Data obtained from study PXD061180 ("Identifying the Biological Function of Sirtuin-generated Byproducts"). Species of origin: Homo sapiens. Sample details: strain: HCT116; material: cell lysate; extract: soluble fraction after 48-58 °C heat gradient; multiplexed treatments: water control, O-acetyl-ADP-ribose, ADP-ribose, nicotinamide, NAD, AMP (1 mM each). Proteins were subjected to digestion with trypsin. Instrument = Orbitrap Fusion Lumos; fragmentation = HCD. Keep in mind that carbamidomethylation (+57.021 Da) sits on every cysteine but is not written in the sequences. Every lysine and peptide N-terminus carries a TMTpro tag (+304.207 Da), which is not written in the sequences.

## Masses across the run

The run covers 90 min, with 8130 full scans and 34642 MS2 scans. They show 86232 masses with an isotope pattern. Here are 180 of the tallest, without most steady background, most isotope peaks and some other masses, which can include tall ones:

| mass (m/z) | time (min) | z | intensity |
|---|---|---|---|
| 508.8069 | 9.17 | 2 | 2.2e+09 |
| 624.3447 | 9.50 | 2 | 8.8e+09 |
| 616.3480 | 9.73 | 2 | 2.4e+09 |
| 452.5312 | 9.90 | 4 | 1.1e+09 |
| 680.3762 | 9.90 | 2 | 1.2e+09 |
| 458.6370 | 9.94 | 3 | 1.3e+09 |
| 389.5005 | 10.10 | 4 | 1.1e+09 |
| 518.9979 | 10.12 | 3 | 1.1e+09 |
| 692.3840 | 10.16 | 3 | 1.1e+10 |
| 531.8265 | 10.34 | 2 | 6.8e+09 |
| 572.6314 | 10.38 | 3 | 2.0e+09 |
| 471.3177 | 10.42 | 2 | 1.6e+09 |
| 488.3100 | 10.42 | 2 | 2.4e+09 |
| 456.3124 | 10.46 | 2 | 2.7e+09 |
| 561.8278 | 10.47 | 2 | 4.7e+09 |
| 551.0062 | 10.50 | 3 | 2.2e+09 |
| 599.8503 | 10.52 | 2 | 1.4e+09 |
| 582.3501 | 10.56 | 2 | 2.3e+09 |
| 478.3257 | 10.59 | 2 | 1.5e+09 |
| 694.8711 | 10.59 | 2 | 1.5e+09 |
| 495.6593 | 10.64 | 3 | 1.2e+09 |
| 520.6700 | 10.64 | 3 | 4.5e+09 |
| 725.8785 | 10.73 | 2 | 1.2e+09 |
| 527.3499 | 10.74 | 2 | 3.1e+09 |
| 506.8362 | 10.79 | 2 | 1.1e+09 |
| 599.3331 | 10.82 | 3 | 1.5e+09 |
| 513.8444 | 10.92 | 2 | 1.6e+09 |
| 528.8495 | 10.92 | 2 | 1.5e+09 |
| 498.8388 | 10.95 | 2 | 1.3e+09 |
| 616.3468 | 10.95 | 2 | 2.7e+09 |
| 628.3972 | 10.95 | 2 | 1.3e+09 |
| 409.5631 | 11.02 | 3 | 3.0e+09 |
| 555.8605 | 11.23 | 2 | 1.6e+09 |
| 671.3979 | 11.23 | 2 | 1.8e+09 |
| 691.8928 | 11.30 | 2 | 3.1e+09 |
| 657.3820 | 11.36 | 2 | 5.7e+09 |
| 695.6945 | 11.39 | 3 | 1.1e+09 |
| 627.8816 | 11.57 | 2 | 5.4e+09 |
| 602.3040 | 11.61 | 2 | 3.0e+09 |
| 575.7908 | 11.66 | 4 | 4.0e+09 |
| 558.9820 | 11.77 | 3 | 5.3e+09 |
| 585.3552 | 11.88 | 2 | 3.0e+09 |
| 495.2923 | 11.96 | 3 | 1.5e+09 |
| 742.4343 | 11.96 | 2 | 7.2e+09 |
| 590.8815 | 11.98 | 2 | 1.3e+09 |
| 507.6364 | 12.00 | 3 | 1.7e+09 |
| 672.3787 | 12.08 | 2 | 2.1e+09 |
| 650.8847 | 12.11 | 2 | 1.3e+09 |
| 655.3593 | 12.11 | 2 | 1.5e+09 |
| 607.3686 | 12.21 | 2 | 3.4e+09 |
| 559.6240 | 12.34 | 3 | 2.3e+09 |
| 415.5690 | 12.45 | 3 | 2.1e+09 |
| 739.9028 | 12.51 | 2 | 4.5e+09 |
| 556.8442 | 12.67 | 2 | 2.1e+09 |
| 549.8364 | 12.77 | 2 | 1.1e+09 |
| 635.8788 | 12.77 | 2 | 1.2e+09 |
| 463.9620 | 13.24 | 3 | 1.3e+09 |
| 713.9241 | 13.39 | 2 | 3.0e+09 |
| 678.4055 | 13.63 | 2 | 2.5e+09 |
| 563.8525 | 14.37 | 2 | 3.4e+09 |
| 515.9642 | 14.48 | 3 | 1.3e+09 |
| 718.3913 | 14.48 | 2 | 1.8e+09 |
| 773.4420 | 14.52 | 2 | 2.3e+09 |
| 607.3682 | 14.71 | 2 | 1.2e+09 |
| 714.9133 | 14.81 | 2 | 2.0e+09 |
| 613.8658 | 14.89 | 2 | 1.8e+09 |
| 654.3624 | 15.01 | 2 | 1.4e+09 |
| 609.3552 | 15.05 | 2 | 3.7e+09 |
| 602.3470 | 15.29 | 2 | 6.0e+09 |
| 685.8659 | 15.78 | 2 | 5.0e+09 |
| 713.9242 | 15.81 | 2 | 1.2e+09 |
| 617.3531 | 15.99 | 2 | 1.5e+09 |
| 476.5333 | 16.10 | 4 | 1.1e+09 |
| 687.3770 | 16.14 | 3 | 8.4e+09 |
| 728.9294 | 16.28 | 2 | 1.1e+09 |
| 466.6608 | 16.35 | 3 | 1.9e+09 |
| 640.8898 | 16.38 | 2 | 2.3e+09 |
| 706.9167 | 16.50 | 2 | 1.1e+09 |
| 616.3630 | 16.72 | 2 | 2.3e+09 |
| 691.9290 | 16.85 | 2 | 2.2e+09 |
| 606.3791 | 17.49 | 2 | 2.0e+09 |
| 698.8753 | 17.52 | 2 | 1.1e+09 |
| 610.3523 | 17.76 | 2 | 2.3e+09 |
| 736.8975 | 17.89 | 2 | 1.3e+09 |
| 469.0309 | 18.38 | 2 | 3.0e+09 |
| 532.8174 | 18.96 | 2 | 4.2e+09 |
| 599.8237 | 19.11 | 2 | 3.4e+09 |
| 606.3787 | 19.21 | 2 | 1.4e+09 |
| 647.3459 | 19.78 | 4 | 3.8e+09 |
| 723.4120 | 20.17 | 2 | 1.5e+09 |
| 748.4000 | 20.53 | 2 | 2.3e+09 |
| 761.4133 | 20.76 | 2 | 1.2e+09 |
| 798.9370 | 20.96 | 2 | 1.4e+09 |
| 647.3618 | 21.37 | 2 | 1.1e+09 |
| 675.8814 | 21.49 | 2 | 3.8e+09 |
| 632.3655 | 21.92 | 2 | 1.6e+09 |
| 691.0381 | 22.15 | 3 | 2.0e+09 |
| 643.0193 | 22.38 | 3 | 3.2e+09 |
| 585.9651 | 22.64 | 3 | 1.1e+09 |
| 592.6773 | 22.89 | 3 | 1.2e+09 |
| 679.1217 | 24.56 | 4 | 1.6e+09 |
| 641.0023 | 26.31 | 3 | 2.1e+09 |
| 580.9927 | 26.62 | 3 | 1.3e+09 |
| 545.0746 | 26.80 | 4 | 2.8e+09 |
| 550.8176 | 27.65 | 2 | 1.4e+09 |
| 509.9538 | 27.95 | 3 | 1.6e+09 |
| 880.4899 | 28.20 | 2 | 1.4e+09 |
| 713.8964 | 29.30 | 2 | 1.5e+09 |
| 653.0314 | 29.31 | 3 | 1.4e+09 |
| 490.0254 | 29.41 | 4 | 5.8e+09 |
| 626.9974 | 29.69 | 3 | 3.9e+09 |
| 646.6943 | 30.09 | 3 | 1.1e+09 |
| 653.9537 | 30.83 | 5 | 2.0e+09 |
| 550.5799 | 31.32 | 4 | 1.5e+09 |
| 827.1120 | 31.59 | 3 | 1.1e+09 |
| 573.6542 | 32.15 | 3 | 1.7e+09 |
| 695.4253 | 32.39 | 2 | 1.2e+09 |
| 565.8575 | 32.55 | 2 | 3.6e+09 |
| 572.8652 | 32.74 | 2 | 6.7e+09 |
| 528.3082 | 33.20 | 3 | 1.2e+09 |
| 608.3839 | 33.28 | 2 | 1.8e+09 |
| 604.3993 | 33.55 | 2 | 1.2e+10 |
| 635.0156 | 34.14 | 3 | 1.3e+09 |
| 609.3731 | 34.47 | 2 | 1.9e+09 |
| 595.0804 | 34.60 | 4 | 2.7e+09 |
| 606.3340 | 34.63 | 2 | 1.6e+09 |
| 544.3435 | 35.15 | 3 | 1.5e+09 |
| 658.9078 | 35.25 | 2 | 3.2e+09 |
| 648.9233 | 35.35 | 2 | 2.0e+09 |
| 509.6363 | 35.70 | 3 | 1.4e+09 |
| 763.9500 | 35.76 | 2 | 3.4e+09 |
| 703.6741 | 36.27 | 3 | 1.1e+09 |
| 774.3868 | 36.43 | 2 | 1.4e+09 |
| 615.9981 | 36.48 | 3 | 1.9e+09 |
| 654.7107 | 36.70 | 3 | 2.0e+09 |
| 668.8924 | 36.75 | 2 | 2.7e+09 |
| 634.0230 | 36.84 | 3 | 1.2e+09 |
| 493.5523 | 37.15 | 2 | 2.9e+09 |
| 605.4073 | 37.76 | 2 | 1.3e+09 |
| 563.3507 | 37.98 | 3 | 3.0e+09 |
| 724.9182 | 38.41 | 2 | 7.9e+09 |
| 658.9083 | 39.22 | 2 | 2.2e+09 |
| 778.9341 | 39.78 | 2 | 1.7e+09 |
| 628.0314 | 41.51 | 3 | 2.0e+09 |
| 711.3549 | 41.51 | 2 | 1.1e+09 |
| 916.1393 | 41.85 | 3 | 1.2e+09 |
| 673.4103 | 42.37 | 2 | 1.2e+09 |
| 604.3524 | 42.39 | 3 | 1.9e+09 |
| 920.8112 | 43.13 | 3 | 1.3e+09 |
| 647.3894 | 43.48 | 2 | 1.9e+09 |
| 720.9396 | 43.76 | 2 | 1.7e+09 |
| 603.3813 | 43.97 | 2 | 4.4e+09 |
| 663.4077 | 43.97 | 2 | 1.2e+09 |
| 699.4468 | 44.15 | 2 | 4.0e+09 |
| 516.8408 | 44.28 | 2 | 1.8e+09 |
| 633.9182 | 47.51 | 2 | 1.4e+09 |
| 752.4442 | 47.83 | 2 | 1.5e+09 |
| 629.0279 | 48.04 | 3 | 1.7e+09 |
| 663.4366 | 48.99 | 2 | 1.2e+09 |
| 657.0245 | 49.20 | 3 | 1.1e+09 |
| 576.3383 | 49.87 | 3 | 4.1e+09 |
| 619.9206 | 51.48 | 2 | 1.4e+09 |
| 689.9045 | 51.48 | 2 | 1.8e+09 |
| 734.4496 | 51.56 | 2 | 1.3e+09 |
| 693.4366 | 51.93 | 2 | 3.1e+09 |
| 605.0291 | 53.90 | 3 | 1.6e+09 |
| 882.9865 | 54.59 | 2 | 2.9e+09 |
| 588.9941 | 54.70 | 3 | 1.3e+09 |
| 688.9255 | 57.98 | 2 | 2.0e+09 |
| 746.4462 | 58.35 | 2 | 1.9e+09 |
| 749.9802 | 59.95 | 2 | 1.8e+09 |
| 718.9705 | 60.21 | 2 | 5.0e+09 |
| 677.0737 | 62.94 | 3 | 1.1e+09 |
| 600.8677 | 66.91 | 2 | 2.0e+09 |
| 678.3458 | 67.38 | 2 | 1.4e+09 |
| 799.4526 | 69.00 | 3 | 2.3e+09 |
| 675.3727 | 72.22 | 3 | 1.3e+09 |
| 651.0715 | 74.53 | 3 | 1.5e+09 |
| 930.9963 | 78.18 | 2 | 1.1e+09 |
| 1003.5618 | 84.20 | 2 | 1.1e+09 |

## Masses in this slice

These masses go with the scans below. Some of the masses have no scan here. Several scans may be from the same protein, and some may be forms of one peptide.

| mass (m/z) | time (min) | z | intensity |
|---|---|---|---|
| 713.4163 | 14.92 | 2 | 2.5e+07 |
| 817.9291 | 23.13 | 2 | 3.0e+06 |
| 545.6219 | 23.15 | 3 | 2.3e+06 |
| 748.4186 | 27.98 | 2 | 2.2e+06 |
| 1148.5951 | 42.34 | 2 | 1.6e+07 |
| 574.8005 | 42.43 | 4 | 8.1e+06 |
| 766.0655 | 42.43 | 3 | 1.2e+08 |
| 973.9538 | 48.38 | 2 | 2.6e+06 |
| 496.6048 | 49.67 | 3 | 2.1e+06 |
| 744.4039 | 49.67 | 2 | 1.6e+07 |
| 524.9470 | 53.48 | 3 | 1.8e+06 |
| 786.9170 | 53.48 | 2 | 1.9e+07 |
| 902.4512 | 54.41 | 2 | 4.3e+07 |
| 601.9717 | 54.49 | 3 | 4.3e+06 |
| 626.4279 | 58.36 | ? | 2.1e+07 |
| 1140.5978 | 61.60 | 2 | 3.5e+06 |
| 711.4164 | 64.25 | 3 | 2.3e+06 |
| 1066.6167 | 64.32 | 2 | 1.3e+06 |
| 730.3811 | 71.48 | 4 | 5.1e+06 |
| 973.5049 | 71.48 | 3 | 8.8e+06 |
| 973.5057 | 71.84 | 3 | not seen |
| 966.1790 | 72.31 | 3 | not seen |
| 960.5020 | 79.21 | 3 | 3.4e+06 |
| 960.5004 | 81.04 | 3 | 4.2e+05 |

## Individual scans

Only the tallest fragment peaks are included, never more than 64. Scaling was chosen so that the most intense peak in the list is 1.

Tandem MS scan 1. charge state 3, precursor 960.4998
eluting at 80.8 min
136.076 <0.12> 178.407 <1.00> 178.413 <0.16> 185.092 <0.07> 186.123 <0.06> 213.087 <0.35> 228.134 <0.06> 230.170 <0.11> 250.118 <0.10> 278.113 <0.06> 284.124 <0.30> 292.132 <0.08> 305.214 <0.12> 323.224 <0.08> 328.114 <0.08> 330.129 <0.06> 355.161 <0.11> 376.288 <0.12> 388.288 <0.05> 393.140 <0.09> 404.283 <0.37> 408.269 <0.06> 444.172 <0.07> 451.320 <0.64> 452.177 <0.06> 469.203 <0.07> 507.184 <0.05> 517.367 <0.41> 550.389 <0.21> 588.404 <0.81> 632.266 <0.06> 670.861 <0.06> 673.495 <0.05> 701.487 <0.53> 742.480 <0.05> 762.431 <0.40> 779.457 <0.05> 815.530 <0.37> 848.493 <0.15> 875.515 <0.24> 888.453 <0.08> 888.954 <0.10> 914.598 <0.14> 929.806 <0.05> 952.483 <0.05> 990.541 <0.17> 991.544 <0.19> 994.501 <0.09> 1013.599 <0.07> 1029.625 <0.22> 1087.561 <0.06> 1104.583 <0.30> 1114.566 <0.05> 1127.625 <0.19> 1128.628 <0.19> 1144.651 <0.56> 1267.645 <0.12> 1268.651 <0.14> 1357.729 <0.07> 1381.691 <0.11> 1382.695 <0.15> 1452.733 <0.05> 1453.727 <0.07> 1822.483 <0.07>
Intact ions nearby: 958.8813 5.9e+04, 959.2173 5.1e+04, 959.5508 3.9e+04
Match: VIAINVDDPDAANYNDIN[Ammonia-loss]DVK
Probability correct: 70%
Other contenders: something else - 30%
From: Inorganic pyrophosphatase (PPA1, Q15181), if the peptide is right
Ion assignments:
m/z 136.08: immonium Y
m/z 185.09: internal-DP-CO
m/z 213.09: internal-DP
m/z 228.13: internal-IN
m/z 250.12: internal-NY-CO
m/z 278.11: internal-NY
m/z 284.12: internal-PDA
m/z 305.21: whole tag
m/z 328.11: internal-DDP
m/z 330.13: internal-VDD
m/z 355.16: internal-PDAA
m/z 376.29: a1
m/z 393.14: internal-YND
m/z 404.28: b1
m/z 444.17: internal-NVDD
m/z 451.32: y1
m/z 469.20: internal-PDAAN
m/z 507.18: internal-NYND
m/z 517.37: b2
m/z 550.39: y2
m/z 588.40: b3
m/z 632.27: internal-PDAANY
m/z 673.50: a4
m/z 701.49: b4
m/z 762.43: y4
m/z 815.53: b5
m/z 875.52: y5
m/z 914.60: b6
m/z 990.54: y6
m/z 991.54: y6 iso1
m/z 1029.63: b7
m/z 1087.56: y7-NH3
m/z 1104.58: y7
m/z 1127.63: b8-NH3
m/z 1128.63: b8-NH3 iso1
m/z 1144.65: b8
m/z 1267.65: y8
m/z 1268.65: y8 iso1
m/z 1381.69: y9
m/z 1382.70: y9 iso1
m/z 1452.73: y10
m/z 1453.73: y10 iso1

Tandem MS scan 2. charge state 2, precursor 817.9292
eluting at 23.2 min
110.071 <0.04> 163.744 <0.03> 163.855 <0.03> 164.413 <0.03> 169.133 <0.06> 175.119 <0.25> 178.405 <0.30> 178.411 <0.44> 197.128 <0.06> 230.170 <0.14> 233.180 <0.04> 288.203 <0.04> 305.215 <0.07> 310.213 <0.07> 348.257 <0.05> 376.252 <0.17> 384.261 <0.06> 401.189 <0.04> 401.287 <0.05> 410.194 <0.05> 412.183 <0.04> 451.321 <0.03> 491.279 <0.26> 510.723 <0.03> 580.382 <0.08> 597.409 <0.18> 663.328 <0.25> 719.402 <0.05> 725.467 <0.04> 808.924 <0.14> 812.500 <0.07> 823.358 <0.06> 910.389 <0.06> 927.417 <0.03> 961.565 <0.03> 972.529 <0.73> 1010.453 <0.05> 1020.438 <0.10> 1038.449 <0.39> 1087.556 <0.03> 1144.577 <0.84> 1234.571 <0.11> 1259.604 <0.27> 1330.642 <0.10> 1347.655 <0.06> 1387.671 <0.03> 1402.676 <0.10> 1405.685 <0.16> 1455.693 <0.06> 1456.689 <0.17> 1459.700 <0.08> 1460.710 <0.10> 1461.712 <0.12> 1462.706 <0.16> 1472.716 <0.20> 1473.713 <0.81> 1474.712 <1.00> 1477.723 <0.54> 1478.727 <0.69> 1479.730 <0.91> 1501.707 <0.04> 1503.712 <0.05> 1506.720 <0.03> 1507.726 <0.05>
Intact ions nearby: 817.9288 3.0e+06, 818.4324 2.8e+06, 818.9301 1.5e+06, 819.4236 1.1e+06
Match: ADGDCSQPVLLR
Probability correct: 99%
From: Isoform 3 of Kazrin (KAZN, Q674X7-3)
Ion assignments:
m/z 175.12: y1
m/z 288.20: y2
m/z 305.22: whole tag
m/z 310.21: internal-PVL
m/z 348.26: a1
m/z 376.25: b1
m/z 384.26: y3-NH3
m/z 401.29: y3
m/z 491.28: b2
m/z 580.38: y5-NH3
m/z 597.41: y5
m/z 663.33: b4
m/z 725.47: y6
m/z 808.92: p-H2O^2
m/z 812.50: y7
m/z 823.36: b5
m/z 910.39: b6
m/z 972.53: y8
m/z 1010.45: a7
m/z 1020.44: b7-H2O
m/z 1038.45: b7
m/z 1087.56: y9
m/z 1144.58: y10
m/z 1234.57: b9
m/z 1259.60: y11
m/z 1347.66: b10

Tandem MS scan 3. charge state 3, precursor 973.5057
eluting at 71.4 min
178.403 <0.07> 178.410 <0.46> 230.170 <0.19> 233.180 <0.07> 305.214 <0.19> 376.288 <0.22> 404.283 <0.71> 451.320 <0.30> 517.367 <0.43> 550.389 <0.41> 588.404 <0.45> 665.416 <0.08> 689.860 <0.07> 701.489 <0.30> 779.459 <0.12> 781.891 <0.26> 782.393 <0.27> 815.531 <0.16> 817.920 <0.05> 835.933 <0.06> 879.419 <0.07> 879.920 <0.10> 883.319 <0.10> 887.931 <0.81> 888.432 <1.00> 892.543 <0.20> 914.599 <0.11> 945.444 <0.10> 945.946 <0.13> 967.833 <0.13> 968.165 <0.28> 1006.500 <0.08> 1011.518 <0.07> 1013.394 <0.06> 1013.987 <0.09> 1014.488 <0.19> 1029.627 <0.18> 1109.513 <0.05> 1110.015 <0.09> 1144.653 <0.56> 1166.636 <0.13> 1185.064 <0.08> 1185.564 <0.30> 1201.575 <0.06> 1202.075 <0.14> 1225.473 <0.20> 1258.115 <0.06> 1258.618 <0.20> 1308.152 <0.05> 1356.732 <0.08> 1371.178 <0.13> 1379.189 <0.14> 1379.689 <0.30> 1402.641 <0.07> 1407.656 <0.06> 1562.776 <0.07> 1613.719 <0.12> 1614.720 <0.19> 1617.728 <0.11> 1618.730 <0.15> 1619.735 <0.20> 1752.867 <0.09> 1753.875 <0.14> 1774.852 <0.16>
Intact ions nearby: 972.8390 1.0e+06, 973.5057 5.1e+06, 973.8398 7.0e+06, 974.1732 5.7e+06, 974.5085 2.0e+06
Match: VIAINVDDPDAANYNDINDVK + a sodium ion in place of a proton (+21.982 Da) (site open)
Probability correct: 90%
From: Inorganic pyrophosphatase (PPA1, Q15181)
Ion assignments:
m/z 305.21: whole tag
m/z 376.29: a1
m/z 404.28: b1
m/z 451.32: y1
m/z 517.37: b2
m/z 550.39: y2
m/z 588.40: b3
m/z 665.42: y3
m/z 701.49: b4
m/z 779.46: y4
m/z 781.89: y11^2
m/z 782.39: y11^2 iso1
m/z 815.53: b5
m/z 879.42: y13-NH3^2
m/z 879.92: y13-NH3^2 iso1
m/z 887.93: y13^2
m/z 888.43: y13^2 iso1
m/z 892.54: y5
m/z 914.60: b6
m/z 945.44: y14^2
m/z 945.95: y14^2 iso1
m/z 967.83: p-NH3^3
m/z 968.17: p-NH3^3 iso1
m/z 1029.63: b7
m/z 1109.51: y17^2
m/z 1110.02: y17^2 iso1
m/z 1144.65: b8
m/z 1201.58: y19^2
m/z 1202.08: y19^2 iso1
m/z 1258.12: y20^2
m/z 1356.73: b10
m/z 1562.78: y11
m/z 1774.85: y13

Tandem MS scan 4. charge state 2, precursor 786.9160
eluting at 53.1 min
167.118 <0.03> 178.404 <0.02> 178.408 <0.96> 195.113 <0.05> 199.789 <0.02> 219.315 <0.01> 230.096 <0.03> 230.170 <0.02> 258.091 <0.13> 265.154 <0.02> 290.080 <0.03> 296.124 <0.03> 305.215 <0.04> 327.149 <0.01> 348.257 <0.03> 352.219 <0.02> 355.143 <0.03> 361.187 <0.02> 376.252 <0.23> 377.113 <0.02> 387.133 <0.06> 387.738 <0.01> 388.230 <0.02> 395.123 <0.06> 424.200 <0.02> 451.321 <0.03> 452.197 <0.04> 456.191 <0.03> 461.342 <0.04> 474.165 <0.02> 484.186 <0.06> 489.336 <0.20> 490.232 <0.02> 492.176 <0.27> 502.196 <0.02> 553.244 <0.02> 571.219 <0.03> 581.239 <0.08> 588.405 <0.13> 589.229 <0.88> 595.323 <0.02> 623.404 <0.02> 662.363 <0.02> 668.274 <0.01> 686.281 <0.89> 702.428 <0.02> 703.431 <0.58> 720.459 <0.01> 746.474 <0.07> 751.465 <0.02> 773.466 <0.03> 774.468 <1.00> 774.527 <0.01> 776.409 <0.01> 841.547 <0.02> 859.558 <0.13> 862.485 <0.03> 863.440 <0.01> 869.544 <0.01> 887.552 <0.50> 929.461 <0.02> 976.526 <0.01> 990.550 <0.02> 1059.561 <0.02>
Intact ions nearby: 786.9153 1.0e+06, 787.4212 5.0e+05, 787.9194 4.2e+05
Match: AIVDALPPPCES
Probability correct: 99%
From: Inorganic pyrophosphatase (PPA1, Q15181)
Ion assignments:
m/z 167.12: internal-PP-CO
m/z 195.11: internal-PP
m/z 230.10: internal-PC-CO
m/z 258.09: internal-PC
m/z 290.08: internal-CE
m/z 305.22: whole tag
m/z 348.26: a1
m/z 355.14: internal-PPC
m/z 376.25: b1
m/z 377.11: y3-H2O
m/z 387.13: internal-PCE
m/z 395.12: y3
m/z 452.20: internal-PPPC
m/z 461.34: a2
m/z 474.17: y4-H2O
m/z 484.19: internal-PPCE
m/z 489.34: b2
m/z 492.18: y4
m/z 571.22: y5-H2O
m/z 581.24: internal-PPPCE
m/z 588.41: b3
m/z 589.23: y5
m/z 668.27: y6-H2O
m/z 686.28: y6
m/z 703.43: b4
m/z 746.47: a5
m/z 774.47: b5
m/z 859.56: a6
m/z 869.54: b6-H2O
m/z 887.55: b6

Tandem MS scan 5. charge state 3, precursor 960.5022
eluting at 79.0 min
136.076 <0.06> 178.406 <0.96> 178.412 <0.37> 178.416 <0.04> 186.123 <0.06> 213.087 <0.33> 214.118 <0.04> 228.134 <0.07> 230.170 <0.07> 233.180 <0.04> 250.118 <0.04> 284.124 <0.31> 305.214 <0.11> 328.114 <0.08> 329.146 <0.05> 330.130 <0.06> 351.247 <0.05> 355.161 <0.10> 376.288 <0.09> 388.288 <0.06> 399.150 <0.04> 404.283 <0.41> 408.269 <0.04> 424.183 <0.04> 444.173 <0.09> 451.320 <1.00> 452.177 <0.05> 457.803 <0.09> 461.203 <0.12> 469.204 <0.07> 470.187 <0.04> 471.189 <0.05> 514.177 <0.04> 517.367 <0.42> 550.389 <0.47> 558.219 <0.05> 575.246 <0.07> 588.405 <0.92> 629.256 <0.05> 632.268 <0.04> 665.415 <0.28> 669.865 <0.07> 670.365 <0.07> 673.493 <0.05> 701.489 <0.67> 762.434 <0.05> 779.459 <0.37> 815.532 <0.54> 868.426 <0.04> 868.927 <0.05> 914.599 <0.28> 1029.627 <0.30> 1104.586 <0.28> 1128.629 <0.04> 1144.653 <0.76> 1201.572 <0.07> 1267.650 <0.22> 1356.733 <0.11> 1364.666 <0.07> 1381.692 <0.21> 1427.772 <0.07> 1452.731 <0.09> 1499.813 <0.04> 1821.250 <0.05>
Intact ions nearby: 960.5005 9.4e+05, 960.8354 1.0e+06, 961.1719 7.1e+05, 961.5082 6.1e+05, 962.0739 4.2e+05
Compared with scan 3, the neutral mass is about 39.01 Da lighter. Recurring here: scan 3's b6, b7, b8, b10, y1, y2, y3 and y4. Shifted by that mass, divided by the ion's charge: scan 3's y13^2 to 868.43.
Match: VIAINVDDPDAANYN[Ammonia-loss]DINDVK
Probability correct: 70%
Other contenders: something else - 30%
From: Inorganic pyrophosphatase (PPA1, Q15181), if the peptide is right
Ion assignments:
m/z 136.08: immonium Y
m/z 186.12: internal-NV-CO
m/z 213.09: internal-DP
m/z 214.12: internal-NV
m/z 228.13: internal-IN
m/z 284.12: internal-PDA
m/z 305.21: whole tag
m/z 328.11: internal-DDP
m/z 329.15: internal-NVD
m/z 330.13: internal-VDD
m/z 355.16: internal-PDAA
m/z 376.29: a1
m/z 399.15: internal-DPDA
m/z 404.28: b1
m/z 444.17: internal-NVDD
m/z 451.32: y1
m/z 469.20: internal-PDAAN
m/z 517.37: b2
m/z 550.39: y2
m/z 588.41: b3
m/z 632.27: internal-PDAANY
m/z 665.42: y3
m/z 673.49: a4
m/z 701.49: b4
m/z 762.43: y4-NH3
m/z 779.46: y4
m/z 815.53: b5
m/z 868.43: y13^2
m/z 868.93: y13^2 iso1
m/z 914.60: b6
m/z 1029.63: b7
m/z 1104.59: y7
m/z 1144.65: b8
m/z 1267.65: y8
m/z 1356.73: b10
m/z 1364.67: y9-NH3
m/z 1381.69: y9
m/z 1427.77: b11
m/z 1452.73: y10

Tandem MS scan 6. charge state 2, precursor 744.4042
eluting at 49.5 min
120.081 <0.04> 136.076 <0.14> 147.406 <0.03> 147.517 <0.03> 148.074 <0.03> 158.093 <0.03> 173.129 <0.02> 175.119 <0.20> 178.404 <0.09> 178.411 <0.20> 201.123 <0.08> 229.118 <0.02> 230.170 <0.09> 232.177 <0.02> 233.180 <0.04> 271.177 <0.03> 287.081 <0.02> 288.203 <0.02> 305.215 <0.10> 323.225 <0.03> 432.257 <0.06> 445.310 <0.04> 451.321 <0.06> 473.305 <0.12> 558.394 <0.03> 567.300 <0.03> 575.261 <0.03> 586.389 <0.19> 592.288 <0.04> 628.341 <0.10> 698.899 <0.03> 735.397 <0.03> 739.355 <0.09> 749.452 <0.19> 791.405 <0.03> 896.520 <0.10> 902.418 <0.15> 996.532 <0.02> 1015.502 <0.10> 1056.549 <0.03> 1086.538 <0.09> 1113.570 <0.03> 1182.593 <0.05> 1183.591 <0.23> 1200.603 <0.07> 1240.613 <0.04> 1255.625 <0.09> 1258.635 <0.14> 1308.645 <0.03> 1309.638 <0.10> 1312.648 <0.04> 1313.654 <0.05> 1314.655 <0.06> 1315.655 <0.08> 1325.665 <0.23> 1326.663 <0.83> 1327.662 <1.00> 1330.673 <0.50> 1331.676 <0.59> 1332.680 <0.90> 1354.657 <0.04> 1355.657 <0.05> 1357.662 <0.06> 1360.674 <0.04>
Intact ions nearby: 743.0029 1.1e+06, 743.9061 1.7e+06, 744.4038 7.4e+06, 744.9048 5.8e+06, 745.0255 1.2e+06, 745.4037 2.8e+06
Match: PALYFCGSIR
Probability correct: 99%
From: 5-hydroxymethyl-dUMP N-hydrolase (DNPH1, O43598)
Ion assignments:
m/z 120.08: immonium F
m/z 136.08: immonium Y
m/z 158.09: y1-NH3
m/z 175.12: y1
m/z 271.18: y2-NH3
m/z 288.20: y2
m/z 305.22: whole tag
m/z 432.26: y4
m/z 445.31: a2
m/z 473.31: b2
m/z 558.39: a3
m/z 575.26: y5-NH3
m/z 586.39: b3
m/z 592.29: y5
m/z 735.40: p-H2O^2
m/z 739.36: y6
m/z 749.45: b4
m/z 896.52: b5
m/z 902.42: y7
m/z 1015.50: y8
m/z 1056.55: b6
m/z 1086.54: y9
m/z 1113.57: b7
m/z 1182.59: b8-H2O
m/z 1200.60: b8

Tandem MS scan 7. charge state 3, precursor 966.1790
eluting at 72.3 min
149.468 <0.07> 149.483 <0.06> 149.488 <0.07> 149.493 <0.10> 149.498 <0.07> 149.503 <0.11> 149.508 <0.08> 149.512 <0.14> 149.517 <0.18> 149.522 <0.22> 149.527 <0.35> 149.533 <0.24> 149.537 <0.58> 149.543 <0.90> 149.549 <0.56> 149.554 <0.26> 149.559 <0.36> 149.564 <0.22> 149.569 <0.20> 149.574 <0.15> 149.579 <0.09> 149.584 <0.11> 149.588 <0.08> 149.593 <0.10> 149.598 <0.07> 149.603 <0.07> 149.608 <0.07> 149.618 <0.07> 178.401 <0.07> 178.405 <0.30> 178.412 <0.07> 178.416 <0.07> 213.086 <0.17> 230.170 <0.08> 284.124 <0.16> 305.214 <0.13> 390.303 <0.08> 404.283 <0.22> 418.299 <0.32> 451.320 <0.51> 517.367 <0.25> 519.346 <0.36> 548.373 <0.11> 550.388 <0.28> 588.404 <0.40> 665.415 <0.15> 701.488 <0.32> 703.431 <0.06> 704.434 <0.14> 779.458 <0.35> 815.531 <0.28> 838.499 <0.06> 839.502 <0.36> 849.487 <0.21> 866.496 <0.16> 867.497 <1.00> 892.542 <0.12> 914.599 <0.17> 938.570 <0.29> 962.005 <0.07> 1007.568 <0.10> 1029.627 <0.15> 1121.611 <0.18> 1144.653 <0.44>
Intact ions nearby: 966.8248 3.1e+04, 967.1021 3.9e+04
Relative to scan 3, the neutral mass is about 21.98 Da lighter. Shared peaks include that scan's b6, b7, b8, y1, y2, y3, y4 and y5.
Match: VIAINVDDPDAANYNDINDVK
Probability correct: 99%
From: Inorganic pyrophosphatase (PPA1, Q15181)
Ion assignments:
m/z 284.12: internal-PDA
m/z 305.21: whole tag
m/z 404.28: b1
m/z 451.32: y1
m/z 517.37: b2
m/z 550.39: y2
m/z 588.40: b3
m/z 665.42: y3
m/z 701.49: b4
m/z 779.46: y4
m/z 815.53: b5
m/z 892.54: y5
m/z 914.60: b6
m/z 1007.57: y6
m/z 1029.63: b7
m/z 1121.61: y7
m/z 1144.65: b8

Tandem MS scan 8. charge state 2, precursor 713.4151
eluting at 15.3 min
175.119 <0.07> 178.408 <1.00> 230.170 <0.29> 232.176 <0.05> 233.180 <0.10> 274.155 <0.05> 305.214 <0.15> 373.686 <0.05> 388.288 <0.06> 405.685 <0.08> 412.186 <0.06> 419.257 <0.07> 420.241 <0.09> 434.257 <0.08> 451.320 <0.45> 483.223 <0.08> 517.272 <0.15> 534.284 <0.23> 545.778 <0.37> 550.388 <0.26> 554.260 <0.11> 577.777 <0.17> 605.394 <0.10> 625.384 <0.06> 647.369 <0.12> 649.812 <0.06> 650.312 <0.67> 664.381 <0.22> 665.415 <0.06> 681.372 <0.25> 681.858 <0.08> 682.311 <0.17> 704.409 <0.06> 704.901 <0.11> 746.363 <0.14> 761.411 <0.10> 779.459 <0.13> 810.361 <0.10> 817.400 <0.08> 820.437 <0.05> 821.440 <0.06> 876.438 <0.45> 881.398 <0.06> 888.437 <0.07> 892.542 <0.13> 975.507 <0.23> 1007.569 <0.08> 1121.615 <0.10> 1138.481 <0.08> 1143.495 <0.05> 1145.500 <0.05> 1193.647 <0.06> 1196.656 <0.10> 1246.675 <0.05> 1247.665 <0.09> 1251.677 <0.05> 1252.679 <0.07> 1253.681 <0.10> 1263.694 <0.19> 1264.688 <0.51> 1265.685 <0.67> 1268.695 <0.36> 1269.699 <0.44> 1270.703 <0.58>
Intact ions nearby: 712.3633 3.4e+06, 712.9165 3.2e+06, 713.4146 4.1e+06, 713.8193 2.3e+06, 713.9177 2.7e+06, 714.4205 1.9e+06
Relative to scan 7, this peptide measures about 1470.70 Da lighter. Recurring here: scan 7's y1, y2, y3, y4, y5 and y6.
Match: NDINDVK
Probability correct: 99%
From: Inorganic pyrophosphatase (PPA1, Q15181)
Ion assignments:
m/z 305.21: whole tag
m/z 419.26: b1
m/z 451.32: y1
m/z 534.28: b2
m/z 550.39: y2
m/z 647.37: b3
m/z 665.42: y3
m/z 704.41: p-H2O^2
m/z 704.90: p-NH3^2
m/z 761.41: b4
m/z 779.46: y4
m/z 876.44: b5
m/z 892.54: y5
m/z 975.51: b6
m/z 1007.57: y6

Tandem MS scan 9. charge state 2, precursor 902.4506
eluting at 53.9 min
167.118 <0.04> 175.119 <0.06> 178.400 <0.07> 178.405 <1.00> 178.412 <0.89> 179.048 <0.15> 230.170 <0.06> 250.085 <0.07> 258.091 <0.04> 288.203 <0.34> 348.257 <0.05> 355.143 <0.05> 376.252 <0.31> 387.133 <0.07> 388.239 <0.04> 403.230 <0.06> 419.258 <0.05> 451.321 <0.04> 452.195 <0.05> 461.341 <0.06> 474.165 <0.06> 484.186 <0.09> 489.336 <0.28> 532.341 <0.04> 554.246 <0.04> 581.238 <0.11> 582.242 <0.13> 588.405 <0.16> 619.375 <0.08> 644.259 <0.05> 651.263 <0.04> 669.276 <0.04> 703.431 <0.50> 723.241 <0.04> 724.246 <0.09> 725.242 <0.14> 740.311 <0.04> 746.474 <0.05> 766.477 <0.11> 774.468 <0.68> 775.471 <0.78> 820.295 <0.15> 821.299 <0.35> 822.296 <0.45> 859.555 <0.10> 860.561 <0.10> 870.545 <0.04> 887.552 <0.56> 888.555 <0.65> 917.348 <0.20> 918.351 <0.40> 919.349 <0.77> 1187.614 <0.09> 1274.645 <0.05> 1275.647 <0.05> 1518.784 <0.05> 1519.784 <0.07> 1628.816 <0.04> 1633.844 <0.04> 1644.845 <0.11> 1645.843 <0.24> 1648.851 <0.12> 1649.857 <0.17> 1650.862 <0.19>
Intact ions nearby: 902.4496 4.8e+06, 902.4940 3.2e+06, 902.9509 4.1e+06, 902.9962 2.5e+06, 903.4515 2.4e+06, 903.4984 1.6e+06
Compared with scan 4, this peptide measures about 231.07 Da heavier. Shared peaks include scan 4's b1, b2, b3, b4, b5 and b6. Shifted by that mass: scan 4's y4 to 723.24 (y6 here), y5 to 820.30 (y7 here), y6 to 917.35 (y8 here).
Match: AIVDALPPPCESAC
Probability correct: 99%
From: Inorganic pyrophosphatase (PPA1, Q15181)
Ion assignments:
m/z 179.05: y1
m/z 250.09: y2
m/z 348.26: a1
m/z 355.14: internal-PPC
m/z 376.25: b1
m/z 387.13: internal-PCE
m/z 452.20: internal-PPPC
m/z 461.34: a2
m/z 474.17: internal-PCES
m/z 484.19: internal-PPCE
m/z 489.34: b2
m/z 581.24: internal-PPPCE
m/z 588.41: b3
m/z 703.43: b4
m/z 723.24: y6
m/z 746.47: a5
m/z 774.47: b5
m/z 820.30: y7
m/z 859.56: a6
m/z 860.56: a6 iso1
m/z 887.55: b6
m/z 917.35: y8

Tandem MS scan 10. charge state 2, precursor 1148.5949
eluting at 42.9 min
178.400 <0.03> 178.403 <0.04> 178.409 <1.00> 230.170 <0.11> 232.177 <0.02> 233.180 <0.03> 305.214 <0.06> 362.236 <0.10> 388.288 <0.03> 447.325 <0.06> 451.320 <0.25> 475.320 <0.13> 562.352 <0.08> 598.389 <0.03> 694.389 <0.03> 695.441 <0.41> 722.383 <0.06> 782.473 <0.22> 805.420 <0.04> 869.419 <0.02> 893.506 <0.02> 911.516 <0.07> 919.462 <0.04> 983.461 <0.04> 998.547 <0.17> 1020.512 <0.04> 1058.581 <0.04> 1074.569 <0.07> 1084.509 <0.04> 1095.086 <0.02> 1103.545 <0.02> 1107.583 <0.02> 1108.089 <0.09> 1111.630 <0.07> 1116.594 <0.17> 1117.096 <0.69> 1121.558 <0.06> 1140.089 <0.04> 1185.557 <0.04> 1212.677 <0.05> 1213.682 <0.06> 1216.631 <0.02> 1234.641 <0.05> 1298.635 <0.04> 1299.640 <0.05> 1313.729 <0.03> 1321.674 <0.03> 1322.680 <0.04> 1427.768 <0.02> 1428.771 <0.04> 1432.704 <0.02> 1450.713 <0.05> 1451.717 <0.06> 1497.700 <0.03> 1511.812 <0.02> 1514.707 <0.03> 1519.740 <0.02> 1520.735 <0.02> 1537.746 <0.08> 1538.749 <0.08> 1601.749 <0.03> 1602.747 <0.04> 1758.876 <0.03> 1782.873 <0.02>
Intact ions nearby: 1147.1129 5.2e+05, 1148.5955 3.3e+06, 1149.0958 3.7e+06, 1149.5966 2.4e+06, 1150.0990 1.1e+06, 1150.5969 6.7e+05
Match: GISCM[Oxidation]NTTLSESPFK
Probability correct: 99%
From: Inorganic pyrophosphatase (PPA1, Q15181)
Ion assignments:
m/z 305.21: whole tag
m/z 362.24: b1
m/z 447.33: a2
m/z 451.32: y1
m/z 475.32: b2
m/z 562.35: b3
m/z 598.39: y2
m/z 694.39: a4
m/z 695.44: y3
m/z 722.38: b4
m/z 782.47: y4
m/z 805.42: b5-CH4SO
m/z 869.42: b5
m/z 893.51: y5-H2O
m/z 911.52: y5
m/z 919.46: b6-CH4SO
m/z 983.46: b6
m/z 998.55: y6
m/z 1020.51: b7-CH4SO
m/z 1084.51: b7
m/z 1111.63: y7
m/z 1116.59: p-CH4SO^2
m/z 1121.56: b8-CH4SO
m/z 1140.09: p-NH3^2
m/z 1185.56: b8
m/z 1212.68: y8
m/z 1213.68: y8 iso1
m/z 1234.64: b9-CH4SO
m/z 1298.64: b9
m/z 1299.64: b9 iso1
m/z 1313.73: y9
m/z 1321.67: b10-CH4SO
m/z 1322.68: b10-CH4SO iso1
m/z 1427.77: y10
m/z 1450.71: b11-CH4SO
m/z 1451.72: b11-CH4SO iso1
m/z 1497.70: b11-NH3
m/z 1514.71: b11
m/z 1537.75: b12-CH4SO
m/z 1538.75: b12-CH4SO iso1
m/z 1601.75: b12
m/z 1602.75: b12 iso1

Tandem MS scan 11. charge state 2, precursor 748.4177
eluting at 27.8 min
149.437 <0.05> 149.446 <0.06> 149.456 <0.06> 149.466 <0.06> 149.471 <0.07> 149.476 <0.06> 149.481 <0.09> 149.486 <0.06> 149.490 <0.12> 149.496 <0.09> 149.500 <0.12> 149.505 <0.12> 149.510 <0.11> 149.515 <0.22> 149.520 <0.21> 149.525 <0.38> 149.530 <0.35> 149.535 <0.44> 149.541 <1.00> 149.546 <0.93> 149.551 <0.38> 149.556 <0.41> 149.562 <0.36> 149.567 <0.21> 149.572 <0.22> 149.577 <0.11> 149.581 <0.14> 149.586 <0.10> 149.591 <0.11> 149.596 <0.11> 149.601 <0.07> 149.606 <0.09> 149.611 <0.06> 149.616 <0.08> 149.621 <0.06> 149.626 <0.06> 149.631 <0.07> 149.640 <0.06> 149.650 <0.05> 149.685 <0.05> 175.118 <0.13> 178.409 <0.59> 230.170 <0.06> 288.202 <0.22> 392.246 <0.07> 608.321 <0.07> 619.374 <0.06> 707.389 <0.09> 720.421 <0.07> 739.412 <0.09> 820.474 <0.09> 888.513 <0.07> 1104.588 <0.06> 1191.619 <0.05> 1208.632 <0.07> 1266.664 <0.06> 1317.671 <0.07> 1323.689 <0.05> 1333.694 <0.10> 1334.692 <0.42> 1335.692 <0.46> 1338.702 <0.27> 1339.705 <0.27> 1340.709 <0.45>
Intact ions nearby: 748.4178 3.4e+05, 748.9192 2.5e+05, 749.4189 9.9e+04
Match: SSEVLSATELR
Probability correct: 90%
From: Isoform 3 of Kazrin (KAZN, Q674X7-3) (or a close relative)
Ion assignments:
m/z 175.12: y1
m/z 288.20: y2
m/z 392.25: b1
m/z 608.32: b3
m/z 707.39: b4
m/z 739.41: p-H2O^2
m/z 820.47: b5
m/z 888.51: y8
m/z 1104.59: y10
m/z 1208.63: b9

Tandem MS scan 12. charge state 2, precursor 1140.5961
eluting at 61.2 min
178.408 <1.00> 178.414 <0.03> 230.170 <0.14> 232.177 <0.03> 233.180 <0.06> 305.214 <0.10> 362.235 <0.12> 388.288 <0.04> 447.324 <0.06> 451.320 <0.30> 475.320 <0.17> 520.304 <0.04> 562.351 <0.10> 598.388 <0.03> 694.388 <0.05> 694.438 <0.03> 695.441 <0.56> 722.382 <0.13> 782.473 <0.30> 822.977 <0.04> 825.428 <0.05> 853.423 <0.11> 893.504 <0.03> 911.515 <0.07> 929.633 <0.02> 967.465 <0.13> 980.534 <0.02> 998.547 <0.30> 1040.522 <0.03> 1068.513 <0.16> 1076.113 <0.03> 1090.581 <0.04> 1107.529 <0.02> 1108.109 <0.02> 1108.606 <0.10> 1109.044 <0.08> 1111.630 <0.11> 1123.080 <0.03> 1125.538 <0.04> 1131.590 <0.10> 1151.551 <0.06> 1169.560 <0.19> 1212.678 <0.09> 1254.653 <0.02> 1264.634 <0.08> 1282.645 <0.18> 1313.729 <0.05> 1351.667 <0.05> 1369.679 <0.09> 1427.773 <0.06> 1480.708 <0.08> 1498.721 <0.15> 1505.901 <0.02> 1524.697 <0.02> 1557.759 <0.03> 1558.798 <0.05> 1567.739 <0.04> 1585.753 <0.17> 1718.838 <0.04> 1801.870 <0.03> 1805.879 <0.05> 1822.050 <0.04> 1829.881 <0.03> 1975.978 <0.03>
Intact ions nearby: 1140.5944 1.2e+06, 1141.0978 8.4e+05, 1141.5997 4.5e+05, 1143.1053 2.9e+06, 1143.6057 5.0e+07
Against scan 10, the neutral mass is about 16.00 Da lighter. The peaks in common include scan 10's y3, y4, y5, y6, y7, y8, y9 and y10. Moved by the same mass: scan 10's b5 to 853.42, b6 to 967.47, b7 to 1068.51, b8 to 1169.56, b9 to 1282.65.
Match: GISCMNTTLSESPFK
Probability correct: 99%
From: Inorganic pyrophosphatase (PPA1, Q15181)
Ion assignments:
m/z 305.21: whole tag
m/z 362.24: b1
m/z 447.32: a2
m/z 451.32: y1
m/z 475.32: b2
m/z 562.35: b3
m/z 598.39: y2
m/z 694.39: a4
m/z 695.44: y3
m/z 722.38: b4
m/z 782.47: y4
m/z 825.43: a5
m/z 853.42: b5
m/z 893.50: y5-H2O
m/z 911.52: y5
m/z 967.47: b6
m/z 980.53: y6-H2O
m/z 998.55: y6
m/z 1040.52: a7
m/z 1068.51: b7
m/z 1111.63: y7
m/z 1131.59: p-H2O^2
m/z 1151.55: b8-H2O
m/z 1169.56: b8
m/z 1212.68: y8
m/z 1254.65: a9
m/z 1264.63: b9-H2O
m/z 1282.65: b9
m/z 1313.73: y9
m/z 1351.67: b10-H2O
m/z 1369.68: b10
m/z 1427.77: y10
m/z 1480.71: b11-H2O
m/z 1498.72: b11
m/z 1557.76: a12
m/z 1558.80: y11
m/z 1567.74: b12-H2O
m/z 1585.75: b12
m/z 1718.84: y12
m/z 1801.87: a14
m/z 1805.88: y13
m/z 1829.88: b14

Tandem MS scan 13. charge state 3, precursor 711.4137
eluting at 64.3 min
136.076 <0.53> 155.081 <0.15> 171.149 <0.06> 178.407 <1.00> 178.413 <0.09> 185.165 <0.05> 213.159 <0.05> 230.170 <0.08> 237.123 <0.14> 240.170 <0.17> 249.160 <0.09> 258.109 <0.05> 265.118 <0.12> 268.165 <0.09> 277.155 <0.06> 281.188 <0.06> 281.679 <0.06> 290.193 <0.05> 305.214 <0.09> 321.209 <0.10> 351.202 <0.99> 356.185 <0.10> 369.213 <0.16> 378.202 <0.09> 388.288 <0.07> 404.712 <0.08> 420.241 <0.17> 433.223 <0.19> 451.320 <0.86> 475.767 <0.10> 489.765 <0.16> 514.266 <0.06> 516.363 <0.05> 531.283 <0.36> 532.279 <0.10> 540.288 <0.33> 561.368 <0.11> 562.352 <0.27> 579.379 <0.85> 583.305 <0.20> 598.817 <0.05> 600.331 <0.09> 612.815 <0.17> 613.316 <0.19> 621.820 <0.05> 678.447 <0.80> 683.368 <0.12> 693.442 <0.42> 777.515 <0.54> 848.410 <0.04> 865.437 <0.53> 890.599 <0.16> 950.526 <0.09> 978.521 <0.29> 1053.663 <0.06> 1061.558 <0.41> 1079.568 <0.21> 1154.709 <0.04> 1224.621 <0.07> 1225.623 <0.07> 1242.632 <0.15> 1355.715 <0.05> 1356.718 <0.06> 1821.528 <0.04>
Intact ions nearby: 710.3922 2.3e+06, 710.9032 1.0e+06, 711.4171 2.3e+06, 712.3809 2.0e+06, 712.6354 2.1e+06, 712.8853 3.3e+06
Match: DYQPGITYIVVQK
Probability correct: 99%
From: Protein argonaute-3 (AGO3, Q9H9G7) (or a close relative)
Ion assignments:
m/z 136.08: immonium Y
m/z 155.08: internal-PG
m/z 185.17: internal-IV-CO
m/z 213.16: internal-IV
m/z 237.12: internal-TY-CO
m/z 249.16: internal-YI-CO
m/z 265.12: internal-TY
m/z 268.17: internal-PGI
m/z 277.16: internal-YI
m/z 281.68: y2-NH3^2
m/z 290.19: y2^2
m/z 305.21: whole tag
m/z 369.21: internal-PGIT
m/z 378.20: internal-ITY
m/z 420.24: b1
m/z 451.32: y1
m/z 532.28: internal-PGITY
m/z 561.37: y2-H2O
m/z 562.35: y2-NH3
m/z 579.38: y2
m/z 583.31: b2
m/z 678.45: y3
m/z 683.37: a3
m/z 777.52: y4
m/z 848.41: b5-NH3
m/z 865.44: b5
m/z 890.60: y5
m/z 950.53: a6
m/z 978.52: b6
m/z 1053.66: y6
m/z 1061.56: b7-H2O
m/z 1079.57: b7
m/z 1154.71: y7
m/z 1224.62: b8-H2O
m/z 1225.62: b8-H2O iso1
m/z 1242.63: b8
m/z 1355.72: b9
m/z 1356.72: b9 iso1

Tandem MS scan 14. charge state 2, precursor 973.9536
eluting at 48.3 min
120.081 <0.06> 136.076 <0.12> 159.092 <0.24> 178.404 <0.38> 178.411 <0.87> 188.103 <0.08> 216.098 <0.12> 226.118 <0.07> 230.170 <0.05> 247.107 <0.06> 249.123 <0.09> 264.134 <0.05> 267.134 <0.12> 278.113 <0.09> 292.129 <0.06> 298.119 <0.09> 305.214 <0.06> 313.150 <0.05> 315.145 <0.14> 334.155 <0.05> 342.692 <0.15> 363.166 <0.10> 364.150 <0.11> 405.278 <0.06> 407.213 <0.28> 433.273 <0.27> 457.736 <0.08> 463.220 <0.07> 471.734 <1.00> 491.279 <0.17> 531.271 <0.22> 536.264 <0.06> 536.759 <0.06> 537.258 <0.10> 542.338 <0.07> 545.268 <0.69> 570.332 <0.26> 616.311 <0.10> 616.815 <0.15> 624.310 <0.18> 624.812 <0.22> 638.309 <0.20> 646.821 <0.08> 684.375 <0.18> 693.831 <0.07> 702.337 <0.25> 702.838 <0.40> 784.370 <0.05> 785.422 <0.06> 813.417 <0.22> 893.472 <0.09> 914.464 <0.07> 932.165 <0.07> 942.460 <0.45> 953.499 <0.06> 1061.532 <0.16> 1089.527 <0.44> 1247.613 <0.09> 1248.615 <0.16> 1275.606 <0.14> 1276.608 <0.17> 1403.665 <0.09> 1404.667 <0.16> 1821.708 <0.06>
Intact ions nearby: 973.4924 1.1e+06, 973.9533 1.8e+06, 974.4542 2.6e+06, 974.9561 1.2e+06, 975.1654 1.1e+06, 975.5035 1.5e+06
Match: QHNEEFWQYNTF
Probability correct: 99%
From: Uncharacterized protein C9orf40 (C9orf40, Q8IXQ3)
Ion assignments:
m/z 120.08: immonium F
m/z 136.08: immonium Y
m/z 159.09: immonium W
m/z 249.12: y2-H2O
m/z 267.13: y2
m/z 305.21: whole tag
m/z 363.17: y3-H2O
m/z 364.15: y3-NH3
m/z 405.28: a1
m/z 433.27: b1
m/z 536.26: b6-H2O^2
m/z 536.76: b6-NH3^2
m/z 542.34: a2
m/z 545.27: b6^2
m/z 570.33: b2
m/z 638.31: b7^2
m/z 684.38: b3
m/z 693.83: b8-NH3^2
m/z 702.34: b8^2
m/z 702.84: b8^2 iso1
m/z 785.42: a4
m/z 813.42: b4
m/z 914.46: a5
m/z 942.46: b5
m/z 1061.53: a6
m/z 1089.53: b6
m/z 1247.61: a7
m/z 1275.61: b7
m/z 1276.61: b7 iso1
m/z 1403.67: b8

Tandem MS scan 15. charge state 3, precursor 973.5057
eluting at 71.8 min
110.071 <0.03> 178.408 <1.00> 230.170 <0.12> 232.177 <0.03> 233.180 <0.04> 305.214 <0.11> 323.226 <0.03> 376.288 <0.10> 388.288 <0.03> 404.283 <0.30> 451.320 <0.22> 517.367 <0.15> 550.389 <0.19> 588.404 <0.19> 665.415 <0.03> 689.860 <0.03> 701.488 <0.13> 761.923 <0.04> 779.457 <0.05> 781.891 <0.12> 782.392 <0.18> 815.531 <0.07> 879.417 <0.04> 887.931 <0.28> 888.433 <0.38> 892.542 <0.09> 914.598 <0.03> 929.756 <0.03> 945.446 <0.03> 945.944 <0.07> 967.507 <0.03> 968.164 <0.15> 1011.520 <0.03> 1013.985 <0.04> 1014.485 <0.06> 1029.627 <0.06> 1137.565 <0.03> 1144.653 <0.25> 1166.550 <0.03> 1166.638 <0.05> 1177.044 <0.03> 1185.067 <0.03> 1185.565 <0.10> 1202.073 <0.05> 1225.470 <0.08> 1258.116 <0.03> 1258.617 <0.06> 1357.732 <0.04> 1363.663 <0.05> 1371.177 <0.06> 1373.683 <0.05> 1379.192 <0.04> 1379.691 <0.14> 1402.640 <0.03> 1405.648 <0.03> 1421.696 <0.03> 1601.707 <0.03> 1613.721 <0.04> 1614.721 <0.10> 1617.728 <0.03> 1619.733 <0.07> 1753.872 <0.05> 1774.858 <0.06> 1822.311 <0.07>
Same precursor as scan 3 and at about the same time. A modification may sit on another residue here, which would move the fragments between the two sites. Recurring here: scan 3's y2, y3, y4, y5, y13, y13^2, y14^2 and y20^2.
Match: VIAINVDDPDAANYNDINDVK and a sodium ion in place of a proton (+21.982 Da), position not fixed by the fragments
Probability correct: 90%
From: Inorganic pyrophosphatase (PPA1, Q15181)
Ion assignments:
m/z 305.21: whole tag
m/z 376.29: a1
m/z 404.28: b1
m/z 451.32: y1
m/z 517.37: b2
m/z 550.39: y2
m/z 588.40: b3
m/z 665.42: y3
m/z 701.49: b4
m/z 779.46: y4
m/z 815.53: b5
m/z 879.42: y13-NH3^2
m/z 887.93: y13^2
m/z 888.43: y13^2 iso1
m/z 892.54: y5
m/z 914.60: b6
m/z 945.45: y14^2
m/z 945.94: y14^2 iso1
m/z 967.51: p-H2O^3
m/z 1029.63: b7
m/z 1144.65: b8
m/z 1258.12: y20^2
m/z 1258.62: y20^2 iso1
m/z 1774.86: y13

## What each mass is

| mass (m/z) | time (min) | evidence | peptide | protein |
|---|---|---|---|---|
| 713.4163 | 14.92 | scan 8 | NDINDVK | PPA1 |
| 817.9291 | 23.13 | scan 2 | ADGDCSQPVLLR | KAZN |
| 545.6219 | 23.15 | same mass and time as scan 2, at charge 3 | ADGDCSQPVLLR | KAZN |
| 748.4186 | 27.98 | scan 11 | SSEVLSATELR | KAZN (or a close relative) |
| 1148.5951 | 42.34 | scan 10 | GISCM[Oxidation]NTTLSESPFK | PPA1 |
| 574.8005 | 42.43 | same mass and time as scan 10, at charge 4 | GISCM[Oxidation]NTTLSESPFK | PPA1 |
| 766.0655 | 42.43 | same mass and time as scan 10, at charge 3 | GISCM[Oxidation]NTTLSESPFK | PPA1 |
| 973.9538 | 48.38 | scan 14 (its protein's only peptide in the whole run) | QHNEEFWQYNTF | C9orf40 (rests on one peptide) |
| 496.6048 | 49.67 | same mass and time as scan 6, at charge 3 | PALYFCGSIR | DNPH1 |
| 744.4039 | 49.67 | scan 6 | PALYFCGSIR | DNPH1 |
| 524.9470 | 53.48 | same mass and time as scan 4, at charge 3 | AIVDALPPPCES | PPA1 |
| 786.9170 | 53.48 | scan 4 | AIVDALPPPCES | PPA1 |
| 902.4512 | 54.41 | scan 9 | AIVDALPPPCESAC | PPA1 |
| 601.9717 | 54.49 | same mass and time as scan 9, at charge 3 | AIVDALPPPCESAC | PPA1 |
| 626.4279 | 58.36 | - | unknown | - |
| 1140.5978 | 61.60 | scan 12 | GISCMNTTLSESPFK | PPA1 |
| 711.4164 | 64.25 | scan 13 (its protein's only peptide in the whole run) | DYQPGITYIVVQK | AGO3 (or a close relative) (rests on one peptide) |
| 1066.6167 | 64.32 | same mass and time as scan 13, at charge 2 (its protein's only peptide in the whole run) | DYQPGITYIVVQK | AGO3 (or a close relative) (rests on one peptide) |
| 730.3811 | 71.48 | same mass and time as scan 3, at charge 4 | VIAINVDDPDAANYNDINDVK with a sodium ion in place of a proton (+21.982 Da); the site is not settled | PPA1 |
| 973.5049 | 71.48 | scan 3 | VIAINVDDPDAANYNDINDVK with a sodium ion in place of a proton (+21.982 Da); the site is not settled | PPA1 |
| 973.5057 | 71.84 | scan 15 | VIAINVDDPDAANYNDINDVK with a sodium ion in place of a proton (+21.982 Da); the site is not settled | PPA1 |
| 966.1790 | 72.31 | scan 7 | VIAINVDDPDAANYNDINDVK | PPA1 |
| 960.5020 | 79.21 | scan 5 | VIAINVDDPDAANYN[Ammonia-loss]DINDVK (uncertain) | PPA1, if the peptide is right |
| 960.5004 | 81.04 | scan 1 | VIAINVDDPDAANYNDIN[Ammonia-loss]DVK (uncertain) | PPA1, if the peptide is right |

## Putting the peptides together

- Scans 2 and 11: 2 peptides of Isoform 3 of Kazrin (KAZN, Q674X7-3). These scans cover residues 62-73 and 105-115 of its 415 residues. 1 of the peptides could also come from a close relative.
- Scans 3, 4, 7, 8, 9, 10, 12 and 15: 5 peptides of Inorganic pyrophosphatase (PPA1, Q15181). These scans cover residues 156-176, 239-253 and 261-274 of its 289 residues. Scans 1 and 5 may belong here too.